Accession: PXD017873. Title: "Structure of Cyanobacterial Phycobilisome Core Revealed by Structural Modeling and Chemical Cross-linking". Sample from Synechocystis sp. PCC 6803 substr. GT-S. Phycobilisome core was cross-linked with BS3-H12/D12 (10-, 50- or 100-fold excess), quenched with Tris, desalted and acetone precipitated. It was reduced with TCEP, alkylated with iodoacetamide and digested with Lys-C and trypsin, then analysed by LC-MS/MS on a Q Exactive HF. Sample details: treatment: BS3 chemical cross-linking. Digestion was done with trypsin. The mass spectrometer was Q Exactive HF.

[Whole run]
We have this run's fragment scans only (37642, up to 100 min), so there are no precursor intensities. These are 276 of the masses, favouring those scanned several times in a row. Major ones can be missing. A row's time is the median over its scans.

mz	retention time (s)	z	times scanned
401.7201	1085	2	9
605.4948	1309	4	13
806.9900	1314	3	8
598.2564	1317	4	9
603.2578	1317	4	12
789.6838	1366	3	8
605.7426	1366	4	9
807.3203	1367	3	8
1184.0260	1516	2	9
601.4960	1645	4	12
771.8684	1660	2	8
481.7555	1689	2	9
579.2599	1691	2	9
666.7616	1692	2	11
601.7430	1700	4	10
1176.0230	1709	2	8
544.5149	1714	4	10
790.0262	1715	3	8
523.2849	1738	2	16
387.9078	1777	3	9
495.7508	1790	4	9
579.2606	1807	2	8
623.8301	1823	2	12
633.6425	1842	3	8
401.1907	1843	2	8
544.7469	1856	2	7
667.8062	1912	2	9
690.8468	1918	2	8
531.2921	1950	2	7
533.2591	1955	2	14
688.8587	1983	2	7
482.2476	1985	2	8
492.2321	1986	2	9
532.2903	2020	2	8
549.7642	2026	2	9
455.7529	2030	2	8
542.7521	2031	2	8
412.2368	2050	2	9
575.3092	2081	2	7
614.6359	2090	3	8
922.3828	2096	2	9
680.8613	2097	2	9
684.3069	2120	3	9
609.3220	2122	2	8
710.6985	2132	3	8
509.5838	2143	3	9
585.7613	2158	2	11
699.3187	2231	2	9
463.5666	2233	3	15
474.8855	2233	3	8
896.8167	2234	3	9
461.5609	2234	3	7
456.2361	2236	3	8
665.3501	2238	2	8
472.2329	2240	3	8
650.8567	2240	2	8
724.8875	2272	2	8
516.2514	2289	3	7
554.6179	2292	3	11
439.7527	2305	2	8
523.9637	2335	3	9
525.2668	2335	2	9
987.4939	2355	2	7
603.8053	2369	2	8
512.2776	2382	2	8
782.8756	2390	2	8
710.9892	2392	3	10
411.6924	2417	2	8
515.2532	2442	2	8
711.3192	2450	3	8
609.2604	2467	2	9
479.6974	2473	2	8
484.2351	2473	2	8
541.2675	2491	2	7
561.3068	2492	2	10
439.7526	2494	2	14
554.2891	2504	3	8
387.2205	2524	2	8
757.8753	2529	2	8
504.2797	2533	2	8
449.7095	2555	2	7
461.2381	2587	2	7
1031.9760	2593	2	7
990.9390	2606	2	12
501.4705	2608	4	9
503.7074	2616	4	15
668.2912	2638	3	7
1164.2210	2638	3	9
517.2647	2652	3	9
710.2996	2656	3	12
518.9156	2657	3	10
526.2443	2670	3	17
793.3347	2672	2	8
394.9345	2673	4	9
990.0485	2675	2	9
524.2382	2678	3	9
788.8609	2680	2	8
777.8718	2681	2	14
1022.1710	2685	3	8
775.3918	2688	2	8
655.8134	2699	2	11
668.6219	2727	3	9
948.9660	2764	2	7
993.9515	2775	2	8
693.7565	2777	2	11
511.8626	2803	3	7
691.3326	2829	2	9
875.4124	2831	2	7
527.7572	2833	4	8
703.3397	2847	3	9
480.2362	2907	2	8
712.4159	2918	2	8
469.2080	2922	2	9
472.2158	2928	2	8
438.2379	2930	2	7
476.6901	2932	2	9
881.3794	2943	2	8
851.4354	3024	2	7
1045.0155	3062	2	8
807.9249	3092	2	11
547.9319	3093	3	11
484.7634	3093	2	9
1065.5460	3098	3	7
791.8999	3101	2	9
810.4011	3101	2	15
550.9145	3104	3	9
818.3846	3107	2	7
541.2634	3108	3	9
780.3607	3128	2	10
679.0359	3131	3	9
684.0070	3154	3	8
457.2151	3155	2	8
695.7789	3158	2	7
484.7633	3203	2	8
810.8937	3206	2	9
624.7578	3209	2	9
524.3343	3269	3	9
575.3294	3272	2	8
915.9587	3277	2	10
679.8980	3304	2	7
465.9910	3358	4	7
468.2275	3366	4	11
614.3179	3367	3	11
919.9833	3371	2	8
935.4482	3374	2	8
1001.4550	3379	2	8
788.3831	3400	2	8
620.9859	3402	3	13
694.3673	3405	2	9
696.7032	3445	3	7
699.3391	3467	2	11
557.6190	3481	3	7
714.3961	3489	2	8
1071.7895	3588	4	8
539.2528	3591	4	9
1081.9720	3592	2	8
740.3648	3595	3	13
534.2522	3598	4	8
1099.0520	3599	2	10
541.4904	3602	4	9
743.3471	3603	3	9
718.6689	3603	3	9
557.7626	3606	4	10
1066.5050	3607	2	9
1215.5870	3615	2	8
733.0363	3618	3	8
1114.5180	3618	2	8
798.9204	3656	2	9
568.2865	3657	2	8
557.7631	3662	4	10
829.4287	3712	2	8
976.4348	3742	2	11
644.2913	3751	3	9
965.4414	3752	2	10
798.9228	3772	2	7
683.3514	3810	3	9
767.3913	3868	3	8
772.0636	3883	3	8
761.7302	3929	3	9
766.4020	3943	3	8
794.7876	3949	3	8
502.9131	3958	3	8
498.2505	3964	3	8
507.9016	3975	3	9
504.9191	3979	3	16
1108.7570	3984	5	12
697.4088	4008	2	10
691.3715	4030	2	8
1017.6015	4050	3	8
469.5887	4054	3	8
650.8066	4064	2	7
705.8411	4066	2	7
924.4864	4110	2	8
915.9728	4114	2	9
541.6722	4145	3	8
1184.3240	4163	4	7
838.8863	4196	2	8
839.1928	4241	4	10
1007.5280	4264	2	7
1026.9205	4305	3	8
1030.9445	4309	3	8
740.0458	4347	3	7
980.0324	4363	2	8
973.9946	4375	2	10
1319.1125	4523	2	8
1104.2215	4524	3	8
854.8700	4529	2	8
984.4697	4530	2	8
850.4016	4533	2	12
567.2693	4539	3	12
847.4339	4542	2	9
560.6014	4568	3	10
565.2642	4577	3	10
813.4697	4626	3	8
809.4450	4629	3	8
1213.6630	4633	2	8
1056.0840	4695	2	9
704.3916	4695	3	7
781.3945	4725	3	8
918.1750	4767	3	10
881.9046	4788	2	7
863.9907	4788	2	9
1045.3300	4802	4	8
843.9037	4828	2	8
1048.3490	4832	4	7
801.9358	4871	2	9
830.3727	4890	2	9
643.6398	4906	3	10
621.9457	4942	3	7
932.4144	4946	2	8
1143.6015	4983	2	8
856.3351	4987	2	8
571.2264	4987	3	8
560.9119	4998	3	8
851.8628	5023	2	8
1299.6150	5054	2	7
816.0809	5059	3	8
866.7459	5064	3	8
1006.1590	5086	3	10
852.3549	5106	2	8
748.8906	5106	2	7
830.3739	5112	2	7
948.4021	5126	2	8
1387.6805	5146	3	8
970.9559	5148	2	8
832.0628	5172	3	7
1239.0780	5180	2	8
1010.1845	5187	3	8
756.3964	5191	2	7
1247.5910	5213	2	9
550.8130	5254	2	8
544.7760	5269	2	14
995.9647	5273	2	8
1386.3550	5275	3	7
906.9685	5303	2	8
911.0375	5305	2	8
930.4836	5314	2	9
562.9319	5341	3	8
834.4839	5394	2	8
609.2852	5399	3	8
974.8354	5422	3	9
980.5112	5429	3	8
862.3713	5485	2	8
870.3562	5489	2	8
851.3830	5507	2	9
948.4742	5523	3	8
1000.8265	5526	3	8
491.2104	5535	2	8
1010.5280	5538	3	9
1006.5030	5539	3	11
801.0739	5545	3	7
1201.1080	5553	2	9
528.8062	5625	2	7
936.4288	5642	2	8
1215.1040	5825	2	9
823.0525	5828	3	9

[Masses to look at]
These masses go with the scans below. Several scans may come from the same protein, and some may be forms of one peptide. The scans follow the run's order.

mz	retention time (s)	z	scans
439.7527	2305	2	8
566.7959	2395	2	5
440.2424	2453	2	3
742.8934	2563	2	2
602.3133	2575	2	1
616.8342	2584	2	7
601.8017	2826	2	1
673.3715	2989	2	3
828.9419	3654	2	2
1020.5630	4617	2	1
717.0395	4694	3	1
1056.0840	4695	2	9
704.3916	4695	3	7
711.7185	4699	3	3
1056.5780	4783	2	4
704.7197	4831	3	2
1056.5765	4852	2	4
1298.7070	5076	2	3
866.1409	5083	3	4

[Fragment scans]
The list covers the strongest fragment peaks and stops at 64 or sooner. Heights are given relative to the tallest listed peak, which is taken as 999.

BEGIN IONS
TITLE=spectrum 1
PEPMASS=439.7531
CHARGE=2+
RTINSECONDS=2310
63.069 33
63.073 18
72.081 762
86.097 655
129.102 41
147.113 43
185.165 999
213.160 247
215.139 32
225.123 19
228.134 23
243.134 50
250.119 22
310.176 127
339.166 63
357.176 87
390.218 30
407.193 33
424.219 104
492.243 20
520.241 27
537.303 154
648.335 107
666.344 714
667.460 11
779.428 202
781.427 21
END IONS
Explained peaks: 185.165 [a2], 72.081 [V immonium], 666.344 [y5], 86.097 [L/I immonium], 213.160 [b2], 779.428 [y6], 537.303 [y4], 310.176 [y2], 648.335 [y5-H2O], 424.219 [y3], 357.176 [int ELN], 339.166 [int ELN-H2O], 243.134 [int IE], 147.113 [y1], 129.102 [y1-H2O], 407.193 [y3-NH3], 215.139 [int IE-CO], 390.218 [y6++], 520.241 [int ELNY], 228.134 [int LN], 225.123 [int IE-H2O]
Possible peptides:
* VIELNYK | 99%

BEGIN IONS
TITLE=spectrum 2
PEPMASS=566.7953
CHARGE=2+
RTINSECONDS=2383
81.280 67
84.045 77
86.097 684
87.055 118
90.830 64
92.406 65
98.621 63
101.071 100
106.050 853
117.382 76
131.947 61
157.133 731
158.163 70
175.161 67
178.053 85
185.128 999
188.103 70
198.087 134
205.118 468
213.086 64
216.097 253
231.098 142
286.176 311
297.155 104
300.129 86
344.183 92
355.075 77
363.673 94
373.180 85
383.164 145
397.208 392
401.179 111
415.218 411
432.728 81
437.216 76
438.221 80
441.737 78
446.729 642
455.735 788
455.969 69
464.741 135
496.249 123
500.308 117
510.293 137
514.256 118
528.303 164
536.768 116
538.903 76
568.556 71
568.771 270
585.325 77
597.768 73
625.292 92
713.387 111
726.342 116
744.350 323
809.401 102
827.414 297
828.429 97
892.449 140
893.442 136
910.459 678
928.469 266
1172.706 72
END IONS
Explained peaks: 185.128 [b2], 106.050 [y1], 157.133 [a2], 86.097 [L/I immonium], 910.459 [b9-H2O], 205.118 [y2], 415.218 [b4], 397.208 [b4-H2O], 286.176 [b3], 827.414 [b8], 928.469 [b9], 216.097 [int NT], 528.303 [b5], 231.098 [int TE], 510.293 [b5-H2O], 198.087 [int NT-H2O], 87.055 [N immonium], 500.308 [a5], 401.179 [int GQNT], 713.387 [b7], 101.071 [Q immonium], 344.183 [int TEL], 300.129 [int GQN], 84.045 [E-H2O immonium], 585.325 [b6], 188.103 [int NT-CO], 213.086 [int TE-H2O]
Possible peptides:
* LATELGQNTVS | 99%

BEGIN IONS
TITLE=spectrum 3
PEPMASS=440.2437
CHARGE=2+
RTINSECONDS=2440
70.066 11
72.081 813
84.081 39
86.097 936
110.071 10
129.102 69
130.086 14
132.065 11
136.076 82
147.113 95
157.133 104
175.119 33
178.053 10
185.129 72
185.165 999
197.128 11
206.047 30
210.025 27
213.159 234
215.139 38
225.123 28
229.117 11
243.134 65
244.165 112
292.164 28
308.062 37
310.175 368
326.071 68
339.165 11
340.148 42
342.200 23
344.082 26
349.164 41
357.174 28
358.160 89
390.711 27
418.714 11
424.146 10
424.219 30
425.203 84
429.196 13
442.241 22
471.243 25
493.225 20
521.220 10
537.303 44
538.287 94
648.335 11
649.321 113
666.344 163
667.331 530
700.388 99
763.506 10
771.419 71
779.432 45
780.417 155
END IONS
Relative to scan 1, the neutral mass is about 0.98 Da heavier. Shared peaks include scan 1's b2, y1 and y2. Shifted by that mass, divided by the ion's charge: scan 1's y3 to 425.203, y4 to 538.287, y5 to 667.331, y6 to 780.417, y6++ to 390.711.
Explained peaks: 185.165 [a2], 86.097 [L/I immonium], 72.081 [V immonium], 667.331 [y5], 310.175 [y2], 213.159 [b2], 780.417 [y6], 649.321 [y5-H2O], 147.113 [y1], 538.287 [y4], 358.160 [int ELN(deam)], 425.203 [y3], 136.076 [Y immonium], 129.102 [y1-H2O], 243.134 [int IE], 340.148 [int ELN(deam)-H2O], 84.081 [K-NH3 immonium], 215.139 [int IE-CO], 292.164 [y2-H2O], 225.123 [int IE-H2O], 390.711 [y6++], 471.243 [int IELN(deam)], 342.200 [b3], 130.086 [y1-NH3], 229.117 [int LN(deam)]
Possible peptides:
* VIELN(deam)YK | 99%

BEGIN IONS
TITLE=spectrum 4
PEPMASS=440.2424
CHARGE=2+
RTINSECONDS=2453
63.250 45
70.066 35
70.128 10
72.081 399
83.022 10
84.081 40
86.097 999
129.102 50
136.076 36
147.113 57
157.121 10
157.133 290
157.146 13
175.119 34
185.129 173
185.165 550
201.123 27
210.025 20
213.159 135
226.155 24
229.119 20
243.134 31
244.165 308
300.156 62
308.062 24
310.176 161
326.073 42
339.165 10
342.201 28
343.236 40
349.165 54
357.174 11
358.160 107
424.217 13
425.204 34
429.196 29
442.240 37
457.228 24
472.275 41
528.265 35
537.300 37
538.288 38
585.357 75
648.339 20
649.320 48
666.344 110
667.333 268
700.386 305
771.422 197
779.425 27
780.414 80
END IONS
Same precursor as scan 3 and at about the same time. Recurring here: scan 3's b2, b3, y1, y2, y3, y4, y5 and y6.
Explained peaks: 86.097 [L/I immonium], 185.165 [a2], 72.081 [V immonium], 667.333 [y5], 310.176 [y2], 213.159 [b2], 358.160 [int ELN(deam)], 780.414 [y6], 147.113 [y1], 129.102 [y1-H2O], 649.320 [y5-H2O], 84.081 [K-NH3 immonium], 538.288 [y4], 136.076 [Y immonium], 425.204 [y3], 243.134 [int IE], 342.201 [b3], 201.123 [int LN(deam)-CO], 229.119 [int LN(deam)]
Possible peptides:
* VIELN(deam)YK | 98%

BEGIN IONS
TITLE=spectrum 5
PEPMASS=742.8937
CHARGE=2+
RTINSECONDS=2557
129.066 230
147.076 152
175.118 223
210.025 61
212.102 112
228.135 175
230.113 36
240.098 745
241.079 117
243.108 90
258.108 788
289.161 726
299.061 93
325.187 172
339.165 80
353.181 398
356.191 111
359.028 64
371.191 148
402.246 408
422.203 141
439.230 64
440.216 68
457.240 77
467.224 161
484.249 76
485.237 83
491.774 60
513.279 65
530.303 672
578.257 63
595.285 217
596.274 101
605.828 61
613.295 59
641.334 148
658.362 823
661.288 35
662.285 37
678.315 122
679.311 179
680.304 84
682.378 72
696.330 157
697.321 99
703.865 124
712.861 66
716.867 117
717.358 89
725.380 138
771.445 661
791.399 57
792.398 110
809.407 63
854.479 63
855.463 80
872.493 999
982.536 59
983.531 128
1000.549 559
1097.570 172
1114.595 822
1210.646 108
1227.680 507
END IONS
Explained peaks: 872.493 [y7], 658.362 [y5], 1114.595 [y9], 258.108 [b2], 240.098 [b2-H2O], 289.161 [y2], 530.303 [y4], 771.445 [y6], 1000.549 [y8], 1227.680 [y10], 402.246 [y3], 353.181 [b3-H2O], 175.118 [y1], 595.285 [b5-H2O], 228.135 [int LN], 1097.570 [y9-NH3], 467.224 [b4-H2O], 696.330 [b6-H2O], 641.334 [y5-NH3], 371.191 [b3], 983.531 [y8-NH3], 241.079 [b2-NH3], 356.191 [int QLN], 1210.646 [y10-NH3], 243.108 [int NQ], 485.237 [b4], 855.463 [y7-NH3], 457.240 [a4], 484.249 [int QLNQ], 513.279 [y4-NH3], 854.479 [y7-H2O], 809.407 [b7-H2O], 605.828 [y10-NH3++], 491.774 [y8-H2O++], 982.536 [y8-H2O], 613.295 [b5], 230.113 [a2]
Possible peptides:
* EQLNQTLQQINR | 99%

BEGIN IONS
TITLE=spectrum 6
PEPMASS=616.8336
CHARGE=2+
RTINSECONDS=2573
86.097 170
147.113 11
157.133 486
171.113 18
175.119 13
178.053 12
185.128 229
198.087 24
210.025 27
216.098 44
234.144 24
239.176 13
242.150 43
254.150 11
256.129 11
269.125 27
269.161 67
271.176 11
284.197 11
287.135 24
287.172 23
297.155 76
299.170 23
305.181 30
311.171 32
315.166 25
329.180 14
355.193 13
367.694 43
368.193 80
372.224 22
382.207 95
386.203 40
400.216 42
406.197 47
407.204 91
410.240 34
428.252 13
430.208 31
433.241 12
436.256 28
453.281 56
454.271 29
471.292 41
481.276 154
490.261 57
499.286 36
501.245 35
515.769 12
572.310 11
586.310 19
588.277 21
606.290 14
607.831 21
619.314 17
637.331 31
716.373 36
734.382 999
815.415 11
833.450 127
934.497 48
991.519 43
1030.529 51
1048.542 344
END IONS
Explained peaks: 734.382 [y7], 157.133 [a2], 1048.542 [y11], 185.128 [b2], 86.097 [L/I immonium], 481.276 [b6-H2O], 833.450 [y8], 382.207 [b5-H2O], 490.261 [y5], 1030.529 [y11-H2O], 934.497 [y9], 216.098 [int GGT], 991.519 [y10], 367.694 [y7++], 242.150 [b3], 400.216 [b5], 471.292 [a6], 499.286 [b6], 716.373 [y7-H2O], 501.245 [int PFGQA], 430.208 [int PFGQ], 637.331 [y6], 305.181 [y3], 269.125 [int QAS-H2O], 315.166 [int GGTV], 198.087 [int GGT-H2O], 287.135 [int QAS], 234.144 [y2], 287.172 [y3-H2O], 299.170 [b4], 372.224 [a5], 588.277 [int PFGQAS], 607.831 [precursor-H2O++], 171.113 [int LG], 619.314 [y6-H2O], 329.180 [int LGGT], 433.241 [y4], 515.769 [y11-H2O++], 271.176 [a4], 147.113 [y1], 572.310 [y12-H2O++]
Possible peptides:
* ALGGTVPFGQASK | 99%

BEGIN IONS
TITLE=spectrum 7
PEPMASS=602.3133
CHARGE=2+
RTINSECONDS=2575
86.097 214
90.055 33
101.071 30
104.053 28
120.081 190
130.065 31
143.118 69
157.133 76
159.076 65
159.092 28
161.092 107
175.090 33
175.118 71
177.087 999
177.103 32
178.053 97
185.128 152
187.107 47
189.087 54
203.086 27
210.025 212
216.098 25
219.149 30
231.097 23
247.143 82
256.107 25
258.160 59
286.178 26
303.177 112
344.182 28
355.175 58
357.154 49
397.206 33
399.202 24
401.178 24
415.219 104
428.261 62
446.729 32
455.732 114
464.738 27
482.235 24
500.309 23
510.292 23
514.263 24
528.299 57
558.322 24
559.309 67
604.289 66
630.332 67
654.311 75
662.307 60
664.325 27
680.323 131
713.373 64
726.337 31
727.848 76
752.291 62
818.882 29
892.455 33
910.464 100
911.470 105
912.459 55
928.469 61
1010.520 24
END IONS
Compared with scan 2, the neutral mass is about 71.04 Da heavier. Shared peaks include scan 2's b2, b3, b4, b5, b7 and b9. Shifted by that mass: that scan's y1 to 177.087 (y2 here).
Explained peaks: 177.087 [y2], 86.097 [L/I immonium], 185.128 [b2], 911.470 [b9-H2O iso1], 415.219 [b4], 910.464 [b9-H2O], 157.133 [a2], 159.076 [y2-H2O], 713.373 [b7], 928.469 [b9], 528.299 [b5], 187.107 [int VS], 397.206 [b4-H2O], 90.055 [y1], 101.071 [Q immonium], 344.182 [int TEL], 286.178 [b3], 216.098 [int NT], 1010.520 [b10-NH3], 401.178 [int GQNT], 500.309 [a5], 510.292 [b5-H2O], 231.097 [int TE]
Possible peptides:
* LATELGQNTVSA | 99%

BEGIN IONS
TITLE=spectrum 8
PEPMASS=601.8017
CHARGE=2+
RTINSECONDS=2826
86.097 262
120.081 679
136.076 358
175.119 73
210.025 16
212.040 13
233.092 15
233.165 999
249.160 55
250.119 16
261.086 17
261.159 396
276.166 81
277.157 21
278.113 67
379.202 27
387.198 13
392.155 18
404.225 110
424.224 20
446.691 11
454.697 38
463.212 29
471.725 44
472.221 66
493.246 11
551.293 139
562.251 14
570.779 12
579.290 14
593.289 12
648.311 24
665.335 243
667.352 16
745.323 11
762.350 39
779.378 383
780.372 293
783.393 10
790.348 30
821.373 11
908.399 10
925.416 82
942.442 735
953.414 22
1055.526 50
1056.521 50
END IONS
Explained peaks: 233.165 [a2], 942.442 [y7], 120.081 [F immonium], 261.159 [b2], 779.378 [y6], 136.076 [Y immonium], 86.097 [L/I immonium], 665.335 [y5], 551.293 [y4], 404.225 [y3], 925.416 [y7-NH3], 276.166 [y2], 175.119 [y1], 278.113 [int YN], 249.160 [int LY-CO], 1056.521 [y8 iso1], 1055.526 [y8], 471.725 [y7++], 762.350 [y6-NH3], 463.212 [y7-NH3++], 648.311 [y5-NH3], 277.157 [int LY], 424.224 [b3], 392.155 [int YNN], 250.119 [int YN-CO], 387.198 [y3-NH3], 593.289 [precursor-NH3++]
Possible peptides:
* FLYNNFQTR | 99%

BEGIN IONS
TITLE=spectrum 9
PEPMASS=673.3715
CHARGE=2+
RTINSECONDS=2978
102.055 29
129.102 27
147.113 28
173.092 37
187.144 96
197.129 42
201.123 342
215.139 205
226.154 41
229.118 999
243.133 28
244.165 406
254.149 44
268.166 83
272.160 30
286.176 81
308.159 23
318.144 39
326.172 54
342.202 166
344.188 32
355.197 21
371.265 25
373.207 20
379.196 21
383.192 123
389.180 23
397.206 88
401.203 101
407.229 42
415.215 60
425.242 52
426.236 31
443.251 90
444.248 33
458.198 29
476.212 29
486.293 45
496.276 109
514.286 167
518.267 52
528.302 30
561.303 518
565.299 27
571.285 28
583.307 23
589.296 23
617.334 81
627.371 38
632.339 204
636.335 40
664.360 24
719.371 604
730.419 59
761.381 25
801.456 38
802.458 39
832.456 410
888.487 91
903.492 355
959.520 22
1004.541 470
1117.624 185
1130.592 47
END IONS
Explained peaks: 229.118 [b2], 719.371 [y7], 561.303 [y5], 1004.541 [y10], 832.456 [y8], 244.165 [y2], 903.492 [y9], 201.123 [a2], 632.339 [y6], 1117.624 [y11], 514.286 [b5], 342.202 [b3], 496.276 [b5-H2O], 443.251 [b4], 268.166 [int ITA-H2O], 286.176 [int ITA], 415.215 [int EITA], 425.242 [b4-H2O], 486.293 [a5], 407.229 [y3], 226.154 [y2-H2O], 318.144 [int PGY], 627.371 [b6], 173.092 [int TA], 102.055 [E immonium], 243.133 [int EI], 147.113 [y1], 129.102 [y1-H2O], 664.360 [precursor-H2O++], 389.180 [int APGY], 308.159 [y6-NH3++], 373.207 [int TAIS]
Possible peptides:
* VEITAISAPGYPK | 99%
Further peaks fit a co-eluting peptide: ITGNASAIVSNAAR, 2+, precursor 672.86. Ions: 215.139 [b2], 272.160 [b3], 518.267 [y5], 617.334 [y6], 730.419 [y7], 801.456 [y8], 888.487 [y9], 959.520 [y10], 1130.592 [y12]

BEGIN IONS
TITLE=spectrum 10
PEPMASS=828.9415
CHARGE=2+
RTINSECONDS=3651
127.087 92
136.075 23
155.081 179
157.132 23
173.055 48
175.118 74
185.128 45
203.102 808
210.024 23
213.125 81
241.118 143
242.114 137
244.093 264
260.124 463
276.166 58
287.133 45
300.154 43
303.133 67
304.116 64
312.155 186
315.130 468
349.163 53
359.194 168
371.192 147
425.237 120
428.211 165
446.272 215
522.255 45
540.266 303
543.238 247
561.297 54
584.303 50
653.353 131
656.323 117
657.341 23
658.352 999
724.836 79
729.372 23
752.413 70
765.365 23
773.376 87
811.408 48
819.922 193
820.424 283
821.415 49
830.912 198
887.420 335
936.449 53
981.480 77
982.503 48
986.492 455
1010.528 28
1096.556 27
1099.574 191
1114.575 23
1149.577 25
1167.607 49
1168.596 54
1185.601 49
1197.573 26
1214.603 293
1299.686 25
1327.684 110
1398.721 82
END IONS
Explained peaks: 203.102 [y2], 260.124 [y3], 820.424 [precursor-NH3++], 359.194 [y4], 428.211 [int ELGQ], 242.114 [y3-H2O], 1168.596 [b12-NH3], 1167.607 [b12-H2O], 1185.601 [b12], 185.128 [b2], 300.154 [int ELG], 1096.556 [b11-H2O], 157.132 [a2], 1114.575 [b11]
Possible peptides:
* LATELGQNTVSAIVGPS | 85%

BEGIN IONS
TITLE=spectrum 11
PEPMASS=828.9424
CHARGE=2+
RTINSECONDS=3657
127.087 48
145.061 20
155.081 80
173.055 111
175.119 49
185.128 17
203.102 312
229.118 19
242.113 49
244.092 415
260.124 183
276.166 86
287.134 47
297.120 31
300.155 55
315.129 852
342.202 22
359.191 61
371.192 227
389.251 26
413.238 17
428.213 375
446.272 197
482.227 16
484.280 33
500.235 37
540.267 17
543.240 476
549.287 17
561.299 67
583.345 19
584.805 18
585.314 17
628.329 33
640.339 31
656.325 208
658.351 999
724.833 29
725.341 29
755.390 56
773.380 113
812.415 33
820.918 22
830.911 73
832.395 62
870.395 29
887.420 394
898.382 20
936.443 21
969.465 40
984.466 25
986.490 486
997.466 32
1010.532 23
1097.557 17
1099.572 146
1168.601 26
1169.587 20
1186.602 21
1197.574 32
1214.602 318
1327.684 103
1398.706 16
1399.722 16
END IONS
The same precursor as scan 10 and at about the same time. Recurring here: that scan's b2, y2, y3 and y4.
Explained peaks: 203.102 [y2], 260.124 [y3], 359.191 [y4], 242.113 [y3-H2O], 185.128 [b2]
Possible peptides:
* LATELGQNTVSAIVGPS | 65%

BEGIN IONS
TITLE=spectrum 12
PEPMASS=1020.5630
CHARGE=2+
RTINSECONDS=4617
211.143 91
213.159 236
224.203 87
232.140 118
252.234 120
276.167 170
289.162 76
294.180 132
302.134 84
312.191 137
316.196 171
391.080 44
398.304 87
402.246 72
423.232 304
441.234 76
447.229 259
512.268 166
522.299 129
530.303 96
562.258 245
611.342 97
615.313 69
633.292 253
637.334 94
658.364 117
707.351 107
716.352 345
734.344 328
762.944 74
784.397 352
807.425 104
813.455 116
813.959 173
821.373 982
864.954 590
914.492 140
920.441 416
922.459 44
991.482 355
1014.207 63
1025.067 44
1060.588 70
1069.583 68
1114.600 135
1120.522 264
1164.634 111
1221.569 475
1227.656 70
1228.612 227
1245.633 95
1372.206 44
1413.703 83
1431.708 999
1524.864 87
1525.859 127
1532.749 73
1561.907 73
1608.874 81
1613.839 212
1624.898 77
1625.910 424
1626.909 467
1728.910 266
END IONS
Against scan 5, this peptide measures about 555.34 Da heavier. Shared peaks include that scan's y2, y3, y4, y5 and y9. Shifted by that mass: scan 5's b2 to 813.455 (b7 here).
Explained peaks: 864.954 [y14++], 1728.910 [y14], 213.159 [b2], 1613.839 [y13-H2O], 914.492 [y15++], 1114.600 [y9], 658.364 [y5], 813.455 [b7], 807.425 [y13-H2O++], 530.303 [y4], 289.162 [y2], 402.246 [y3]
Possible peptides:
* VIVPFEQLNQTLQQINR | 99%

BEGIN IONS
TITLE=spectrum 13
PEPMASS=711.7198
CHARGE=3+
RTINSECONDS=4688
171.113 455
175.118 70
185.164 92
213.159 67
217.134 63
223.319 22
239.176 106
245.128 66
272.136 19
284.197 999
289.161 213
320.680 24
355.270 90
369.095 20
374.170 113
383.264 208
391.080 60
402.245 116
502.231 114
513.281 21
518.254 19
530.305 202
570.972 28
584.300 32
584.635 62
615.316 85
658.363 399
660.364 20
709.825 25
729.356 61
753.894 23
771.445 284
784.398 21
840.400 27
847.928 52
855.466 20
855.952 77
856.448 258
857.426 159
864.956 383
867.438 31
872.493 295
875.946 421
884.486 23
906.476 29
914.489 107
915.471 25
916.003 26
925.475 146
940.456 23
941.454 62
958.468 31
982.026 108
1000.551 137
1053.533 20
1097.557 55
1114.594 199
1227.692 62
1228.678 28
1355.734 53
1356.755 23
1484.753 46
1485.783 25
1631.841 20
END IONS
Explained peaks: no assignments
Possible peptides: not identified

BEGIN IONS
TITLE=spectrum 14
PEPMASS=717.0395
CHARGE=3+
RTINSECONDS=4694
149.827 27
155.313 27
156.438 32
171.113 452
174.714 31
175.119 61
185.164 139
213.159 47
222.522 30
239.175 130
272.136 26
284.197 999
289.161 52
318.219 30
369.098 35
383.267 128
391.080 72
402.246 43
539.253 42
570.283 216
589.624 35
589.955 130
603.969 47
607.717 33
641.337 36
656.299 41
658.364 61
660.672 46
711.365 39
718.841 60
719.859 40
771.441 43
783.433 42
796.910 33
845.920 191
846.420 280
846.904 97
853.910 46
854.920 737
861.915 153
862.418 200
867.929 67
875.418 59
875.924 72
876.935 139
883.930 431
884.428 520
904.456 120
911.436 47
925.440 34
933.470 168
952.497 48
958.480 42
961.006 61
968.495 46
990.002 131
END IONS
Explained peaks: 284.197 [b3], 884.428 [y14++ iso1], 171.113 [b2], 883.930 [y14++], 933.470 [y15++], 990.002 [y16++], 383.267 [b4], 875.924 [y14-NH3++ iso1], 658.364 [y5], 175.119 [y1], 875.418 [y14-NH3++], 289.161 [y2], 402.246 [y3], 771.441 [y6], 711.365 [precursor-NH3+++], 641.337 [y5-NH3], 272.136 [y2-NH3]
Possible peptides:
* AVIVPFEQLNQTLQQINR with a calcium ion in place of two protons (+37.947 Da); the site is not settled | 40%

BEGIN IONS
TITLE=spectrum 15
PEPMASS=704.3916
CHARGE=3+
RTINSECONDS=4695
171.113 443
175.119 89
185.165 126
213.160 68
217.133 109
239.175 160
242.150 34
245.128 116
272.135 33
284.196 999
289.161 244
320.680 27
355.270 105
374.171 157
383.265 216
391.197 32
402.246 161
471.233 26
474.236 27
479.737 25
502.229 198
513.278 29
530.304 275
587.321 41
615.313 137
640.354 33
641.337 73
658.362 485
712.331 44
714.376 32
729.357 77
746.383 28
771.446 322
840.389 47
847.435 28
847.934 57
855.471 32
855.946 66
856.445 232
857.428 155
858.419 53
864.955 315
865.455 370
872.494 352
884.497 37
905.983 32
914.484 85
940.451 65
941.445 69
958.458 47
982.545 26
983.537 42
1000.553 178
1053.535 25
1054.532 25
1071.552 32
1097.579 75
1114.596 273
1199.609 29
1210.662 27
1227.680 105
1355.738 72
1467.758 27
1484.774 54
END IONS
Relative to scan 12, this peptide measures about 71.04 Da heavier. Recurring here: that scan's y2, y3, y4, y5, y9, y14++ and y15++. Shifted by that mass: scan 12's b2 to 284.196 (b3 here).
Explained peaks: 284.196 [b3], 658.362 [y5], 171.113 [b2], 865.455 [y14++ iso1], 872.494 [y7], 771.446 [y6], 864.955 [y14++], 530.304 [y4], 1114.596 [y9], 289.161 [y2], 856.445 [y14-NH3++], 383.265 [b4], 502.229 [int PFEQ], 1000.553 [y8], 402.246 [y3], 374.171 [int PFE], 615.313 [int PFEQL], 185.165 [int VI-CO], 245.128 [int PF], 217.133 [int PF-CO], 355.270 [a4], 1227.680 [y10], 175.119 [y1], 914.484 [y15++], 729.357 [int PFEQLN], 641.337 [y5-NH3], 1355.738 [y11], 213.160 [int VI], 855.946 [y14-H2O++], 1484.774 [y12], 242.150 [int QL], 272.135 [y2-NH3], 905.983 [y15-NH3++], 855.471 [y7-NH3], 513.278 [y4-NH3], 1467.758 [y12-NH3], 1210.662 [y10-NH3], 982.545 [y8-H2O]
Possible peptides:
* AVIVPFEQLNQTLQQINR | 99%

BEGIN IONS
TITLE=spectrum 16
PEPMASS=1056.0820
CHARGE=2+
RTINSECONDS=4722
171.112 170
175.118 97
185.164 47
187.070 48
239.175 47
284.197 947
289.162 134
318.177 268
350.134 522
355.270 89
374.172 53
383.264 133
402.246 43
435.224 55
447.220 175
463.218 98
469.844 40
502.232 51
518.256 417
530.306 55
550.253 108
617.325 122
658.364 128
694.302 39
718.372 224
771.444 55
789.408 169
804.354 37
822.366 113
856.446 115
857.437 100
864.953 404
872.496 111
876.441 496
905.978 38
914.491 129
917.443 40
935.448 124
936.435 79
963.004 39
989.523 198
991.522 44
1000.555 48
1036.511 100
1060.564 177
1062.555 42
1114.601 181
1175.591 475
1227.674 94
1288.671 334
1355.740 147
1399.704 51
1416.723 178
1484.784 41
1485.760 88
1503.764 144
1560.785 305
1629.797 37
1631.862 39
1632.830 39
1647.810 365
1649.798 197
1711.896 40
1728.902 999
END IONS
The same neutral mass as scan 15, in a different charge state and at about the same time. Recurring here: scan 15's y7, y8, y9, y10, y11, y12, y14++ and y15++.
Explained peaks: 1728.902 [y14], 284.197 [b3], 864.953 [y14++], 1114.601 [y9], 171.112 [b2], 1355.740 [y11], 289.162 [y2], 383.264 [b4], 914.491 [y15++], 658.364 [y5], 856.446 [y14-NH3++], 872.496 [y7], 175.118 [y1], 1227.674 [y10], 355.270 [a4], 771.444 [y6], 530.306 [y4], 374.172 [int PFE], 502.232 [int PFEQ], 1000.555 [y8], 402.246 [y3], 1484.784 [y12], 1711.896 [y14-NH3], 1631.862 [y13], 905.978 [y15-NH3++]
Possible peptides:
* AVIVPFEQLNQTLQQINR | 99%
Further peaks fit a co-eluting peptide: GEYLSGSQLDALSATVAEGNK, 2+, precursor 1055.52. Ions: 187.070 [b2], 318.177 [y3], 350.134 [b3], 447.220 [y4], 463.218 [b4], 518.256 [y5], 550.253 [b5], 617.325 [y6], 694.302 [b7], 718.372 [y7], 789.408 [y8], 822.366 [b8], 876.441 [y9], 935.448 [b9], 989.523 [y10], 1060.564 [y11], 1175.591 [y12], 1288.671 [y13], 1503.764 [y15], 1560.785 [y16], 1647.810 [y17]

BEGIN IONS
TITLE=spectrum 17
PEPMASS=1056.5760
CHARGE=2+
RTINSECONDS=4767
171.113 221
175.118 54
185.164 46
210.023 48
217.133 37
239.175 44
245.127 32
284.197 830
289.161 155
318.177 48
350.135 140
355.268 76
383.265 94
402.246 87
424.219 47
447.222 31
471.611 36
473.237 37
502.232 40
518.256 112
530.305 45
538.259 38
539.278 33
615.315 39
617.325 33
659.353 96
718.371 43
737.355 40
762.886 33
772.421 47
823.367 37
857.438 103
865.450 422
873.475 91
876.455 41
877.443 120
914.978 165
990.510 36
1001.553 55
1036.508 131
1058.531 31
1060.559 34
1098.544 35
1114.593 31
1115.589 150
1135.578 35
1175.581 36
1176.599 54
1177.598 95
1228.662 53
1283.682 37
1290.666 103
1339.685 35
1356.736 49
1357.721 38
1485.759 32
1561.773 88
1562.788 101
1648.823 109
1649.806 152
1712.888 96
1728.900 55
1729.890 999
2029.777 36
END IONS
Compared with scan 15, this peptide measures about 0.98 Da heavier. The peaks in common include that scan's b2, b3, b4, y1, y2, y3 and y4. Shifted by that mass: that scan's y5 to 659.353, y6 to 772.421, y7 to 873.475, y8 to 1001.553, y9 to 1115.589.
Explained peaks: 1729.890 [y14], 284.197 [b3], 865.450 [y14++], 171.113 [b2], 914.978 [y15++], 289.161 [y2], 1115.589 [y9], 1712.888 [y14-NH3], 659.353 [y5], 383.265 [b4], 873.475 [y7], 402.246 [y3], 355.268 [a4], 1001.553 [y8], 175.118 [y1], 1228.662 [y10], 1356.736 [y11], 772.421 [y6], 530.305 [y4], 502.232 [int PFEQ], 615.315 [int PFEQL], 217.133 [int PF-CO], 473.237 [int VPFE], 1339.685 [y11-NH3], 1098.544 [y9-NH3], 245.127 [int PF], 1485.759 [y12]
Possible peptides:
* AVIVPFEQLNQTLQ(deam)QINR | 98%

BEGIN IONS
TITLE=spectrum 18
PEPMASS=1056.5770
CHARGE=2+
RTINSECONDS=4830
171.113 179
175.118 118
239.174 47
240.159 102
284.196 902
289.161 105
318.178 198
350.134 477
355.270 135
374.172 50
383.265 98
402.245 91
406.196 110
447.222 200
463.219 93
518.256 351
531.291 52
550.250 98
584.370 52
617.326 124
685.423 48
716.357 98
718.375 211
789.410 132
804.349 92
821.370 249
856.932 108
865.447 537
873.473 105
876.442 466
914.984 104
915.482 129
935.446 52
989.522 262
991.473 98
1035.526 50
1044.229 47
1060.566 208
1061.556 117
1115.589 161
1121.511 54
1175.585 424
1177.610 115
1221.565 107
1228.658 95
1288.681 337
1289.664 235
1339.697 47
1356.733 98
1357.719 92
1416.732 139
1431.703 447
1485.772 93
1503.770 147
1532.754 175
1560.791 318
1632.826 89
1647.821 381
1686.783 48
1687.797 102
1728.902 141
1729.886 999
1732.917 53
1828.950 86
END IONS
The same precursor as scan 17. A modification may sit on another residue here, which would move the fragments between the two sites. Shared peaks include that scan's y7, y9, y10, y11, y12, y14, y14++ and y15++.
Explained peaks: 1729.886 [y14], 284.196 [b3], 865.447 [y14++], 171.113 [b2], 1115.589 [y9], 355.270 [a4], 915.482 [y15++ iso1], 175.118 [y1], 856.932 [y14-NH3++], 289.161 [y2], 873.473 [y7], 914.984 [y15++], 1356.733 [y11], 383.265 [b4], 1228.658 [y10], 1485.772 [y12], 402.245 [y3], 1632.826 [y13], 1828.950 [y15], 531.291 [y4], 374.172 [int PFE], 1339.697 [y11-NH3]
Possible peptides:
* AVIVPFEQLNQTLQQ(deam)INR | 95%

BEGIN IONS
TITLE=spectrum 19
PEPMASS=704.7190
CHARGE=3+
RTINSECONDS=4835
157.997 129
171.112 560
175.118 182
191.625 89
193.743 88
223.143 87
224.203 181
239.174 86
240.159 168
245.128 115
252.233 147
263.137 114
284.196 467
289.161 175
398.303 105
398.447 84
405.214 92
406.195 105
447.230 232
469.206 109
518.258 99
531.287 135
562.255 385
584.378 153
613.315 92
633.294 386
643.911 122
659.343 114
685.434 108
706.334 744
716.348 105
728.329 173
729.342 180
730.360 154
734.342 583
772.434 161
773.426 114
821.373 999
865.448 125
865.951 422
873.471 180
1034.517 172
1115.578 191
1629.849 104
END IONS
Same neutral mass as scan 17, at another charge. A modification may sit on another residue here, which would move the fragments between the two sites. Recurring here: scan 17's b3, y1, y2, y5, y6, y7, y9 and y14++.
Explained peaks: 171.112 [b2], 284.196 [b3], 1115.578 [y9], 175.118 [y1], 873.471 [y7], 289.161 [y2], 772.434 [y6], 531.287 [y4], 865.448 [y14++], 659.343 [y5], 518.258 [int FEQL]
Possible peptides:
* AVIVPFEQLNQTLQQ(deam)INR | 90%
* AVIVPFEQLNQTLQQIN(deam)R | 5%
Same sequence; the site is what is uncertain.

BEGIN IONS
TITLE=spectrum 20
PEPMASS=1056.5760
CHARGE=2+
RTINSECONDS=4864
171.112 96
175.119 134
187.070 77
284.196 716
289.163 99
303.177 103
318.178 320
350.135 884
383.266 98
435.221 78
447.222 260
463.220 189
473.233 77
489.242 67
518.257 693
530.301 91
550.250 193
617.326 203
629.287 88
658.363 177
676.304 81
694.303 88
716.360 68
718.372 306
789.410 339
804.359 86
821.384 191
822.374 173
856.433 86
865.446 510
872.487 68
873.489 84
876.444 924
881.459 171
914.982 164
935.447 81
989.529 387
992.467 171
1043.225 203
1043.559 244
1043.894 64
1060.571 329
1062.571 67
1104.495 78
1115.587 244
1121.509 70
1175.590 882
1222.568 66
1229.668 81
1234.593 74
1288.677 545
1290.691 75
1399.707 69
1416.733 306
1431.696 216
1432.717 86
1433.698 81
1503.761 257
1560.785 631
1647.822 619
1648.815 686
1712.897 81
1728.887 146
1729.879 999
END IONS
Explained peaks: 1729.879 [y14], 284.196 [b3], 518.257 [int FEQL], 865.446 [y14++], 1115.587 [y9], 658.363 [y5], 914.982 [y15++], 175.119 [y1], 289.163 [y2], 383.266 [b4], 171.112 [b2], 530.301 [y4], 856.433 [y14-H2O++], 872.487 [y7]
Possible peptides:
* AVIVPFEQLNQ(deam)TLQQINR | 50%
* AVIVPFEQLN(deam)QTLQQINR | 45%
Same sequence; the site is what is uncertain.

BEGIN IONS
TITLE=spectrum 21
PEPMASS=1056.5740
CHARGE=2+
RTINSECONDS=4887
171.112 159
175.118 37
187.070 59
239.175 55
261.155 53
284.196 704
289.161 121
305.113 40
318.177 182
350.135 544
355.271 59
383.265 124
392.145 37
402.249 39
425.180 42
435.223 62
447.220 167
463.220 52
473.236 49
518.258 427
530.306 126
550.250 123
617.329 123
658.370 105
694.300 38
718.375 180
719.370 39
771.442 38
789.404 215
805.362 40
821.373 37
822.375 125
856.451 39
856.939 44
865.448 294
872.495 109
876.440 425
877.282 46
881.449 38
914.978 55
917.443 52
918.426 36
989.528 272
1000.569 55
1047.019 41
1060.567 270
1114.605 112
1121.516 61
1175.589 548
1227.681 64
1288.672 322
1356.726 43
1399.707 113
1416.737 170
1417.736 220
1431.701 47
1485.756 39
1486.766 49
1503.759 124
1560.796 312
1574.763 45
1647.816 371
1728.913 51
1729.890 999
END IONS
The same neutral mass as scan 19, at another charge. A modification may sit on another residue here, which would move the fragments between the two sites. Shared peaks include that scan's b2, b3, y1, y2 and y14++.
Explained peaks: 1729.890 [y14], 284.196 [b3], 865.448 [y14++], 171.112 [b2], 530.306 [y4], 383.265 [b4], 289.161 [y2], 1114.605 [y9], 872.495 [y7], 658.370 [y5], 1227.681 [y10], 355.271 [a4], 914.978 [y15++], 1000.569 [y8], 473.236 [int VPFE], 1486.766 [y12 iso1], 856.939 [y14-NH3++], 1356.726 [y11], 856.451 [y14-H2O++], 402.249 [y3], 1485.756 [y12], 771.442 [y6], 175.118 [y1]
Possible peptides:
* AVIVPFEQ(deam)LNQTLQQINR | 99%

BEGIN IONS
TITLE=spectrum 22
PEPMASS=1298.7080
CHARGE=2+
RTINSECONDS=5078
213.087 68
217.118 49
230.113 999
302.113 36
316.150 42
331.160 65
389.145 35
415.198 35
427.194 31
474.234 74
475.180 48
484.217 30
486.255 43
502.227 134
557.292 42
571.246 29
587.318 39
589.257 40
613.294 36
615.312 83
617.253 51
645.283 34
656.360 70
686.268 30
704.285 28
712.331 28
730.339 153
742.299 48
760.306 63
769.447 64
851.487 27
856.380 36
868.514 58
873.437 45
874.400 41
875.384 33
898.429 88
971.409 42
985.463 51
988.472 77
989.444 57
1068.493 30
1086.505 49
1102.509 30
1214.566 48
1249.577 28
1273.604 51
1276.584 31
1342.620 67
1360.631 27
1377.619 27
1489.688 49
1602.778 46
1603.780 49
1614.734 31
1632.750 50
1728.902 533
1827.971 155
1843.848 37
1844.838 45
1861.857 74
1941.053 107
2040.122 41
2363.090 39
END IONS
Explained peaks: 1728.902 [y14], 1827.971 [y15], 1941.053 [y16], 2040.122 [y17]
Possible peptides:
* RSNKAVIVPFEQLNQTLQQINR | 60%

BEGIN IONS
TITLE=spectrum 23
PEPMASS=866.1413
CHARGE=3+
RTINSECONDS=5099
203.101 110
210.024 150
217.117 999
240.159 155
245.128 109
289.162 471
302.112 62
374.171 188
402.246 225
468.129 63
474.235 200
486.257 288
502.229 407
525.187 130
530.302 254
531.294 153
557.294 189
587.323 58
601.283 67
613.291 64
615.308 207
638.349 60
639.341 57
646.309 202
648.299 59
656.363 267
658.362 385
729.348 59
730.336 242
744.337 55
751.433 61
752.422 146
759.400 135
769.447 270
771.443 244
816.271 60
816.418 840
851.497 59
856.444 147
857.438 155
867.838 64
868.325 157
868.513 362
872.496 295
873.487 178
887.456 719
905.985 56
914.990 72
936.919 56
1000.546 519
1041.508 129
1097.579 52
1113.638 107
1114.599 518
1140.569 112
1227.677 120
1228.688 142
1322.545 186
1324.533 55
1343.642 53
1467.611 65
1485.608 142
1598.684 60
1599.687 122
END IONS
Relative to scan 15, this peptide measures about 485.25 Da heavier. Shared peaks include that scan's y3, y4, y5, y6, y7, y8, y9 and y10.
Explained peaks: 816.418 [y13++], 1000.546 [y8], 1114.599 [y9], 289.162 [y2], 502.229 [int PFEQ], 658.362 [y5], 872.496 [y7], 530.302 [y4], 771.443 [y6], 402.246 [y3], 615.308 [int PFEQL], 374.171 [int PFE], 856.444 [y14-NH3++], 1228.688 [y10 iso1], 1227.677 [y10], 851.497 [b8-NH3], 905.985 [y15-NH3++], 1097.579 [y9-NH3]
Possible peptides:
* RSNKAVIVPFEQLNQTLQQINR | 90%

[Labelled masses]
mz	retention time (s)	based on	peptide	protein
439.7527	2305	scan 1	VIELNYK	cpcC1
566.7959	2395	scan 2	LATELGQNTVS	cpcC1
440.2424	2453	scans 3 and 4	VIELN(deam)YK	cpcC1
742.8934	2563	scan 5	EQLNQTLQQINR	cpcC1
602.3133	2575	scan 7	LATELGQNTVSA	cpcC1
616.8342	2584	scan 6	ALGGTVPFGQASK	cpcC1
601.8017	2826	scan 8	FLYNNFQTR	cpcC1
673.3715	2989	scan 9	VEITAISAPGYPK	cpcC1
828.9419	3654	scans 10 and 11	LATELGQNTVSAIVGPS	cpcC1
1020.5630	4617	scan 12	VIVPFEQLNQTLQQINR	cpcC1
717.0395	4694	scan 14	AVIVPFEQLNQTLQQINR and a calcium ion in place of two protons (+37.947 Da), position not fixed by the fragments (only a guess)	cpcC1, if the peptide is right
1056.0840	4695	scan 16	AVIVPFEQLNQTLQQINR	cpcC1
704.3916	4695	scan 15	AVIVPFEQLNQTLQQINR	cpcC1
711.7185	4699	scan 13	unassigned	-
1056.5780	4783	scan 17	AVIVPFEQLNQTLQ(deam)QINR	cpcC1
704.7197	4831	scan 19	AVIVPFEQLNQTLQQ(deam)INR (site uncertain)	cpcC1
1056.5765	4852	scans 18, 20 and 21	AVIVPFEQ(deam)LNQTLQQINR	cpcC1
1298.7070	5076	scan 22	RSNKAVIVPFEQLNQTLQQINR (uncertain)	cpcC1, if the peptide is right
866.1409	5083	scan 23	RSNKAVIVPFEQLNQTLQQINR	cpcC1

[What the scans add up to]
- Scans 1, 2, 3, 4, 5, 6, 7, 8, 9, 10, 12, 15, 16, 17, 18, 19, 20, 21 and 23: 11 peptides of Phycobilisome 32.1 kDa linker polypeptide, phycocyanin-associated, rod 1 (cpcC1, P73203). These scans cover residues 86-101, 189-205, 225-237, 241-253 and 256-277 of its 291 residues. Scans 11, 14 and 22 may belong here too.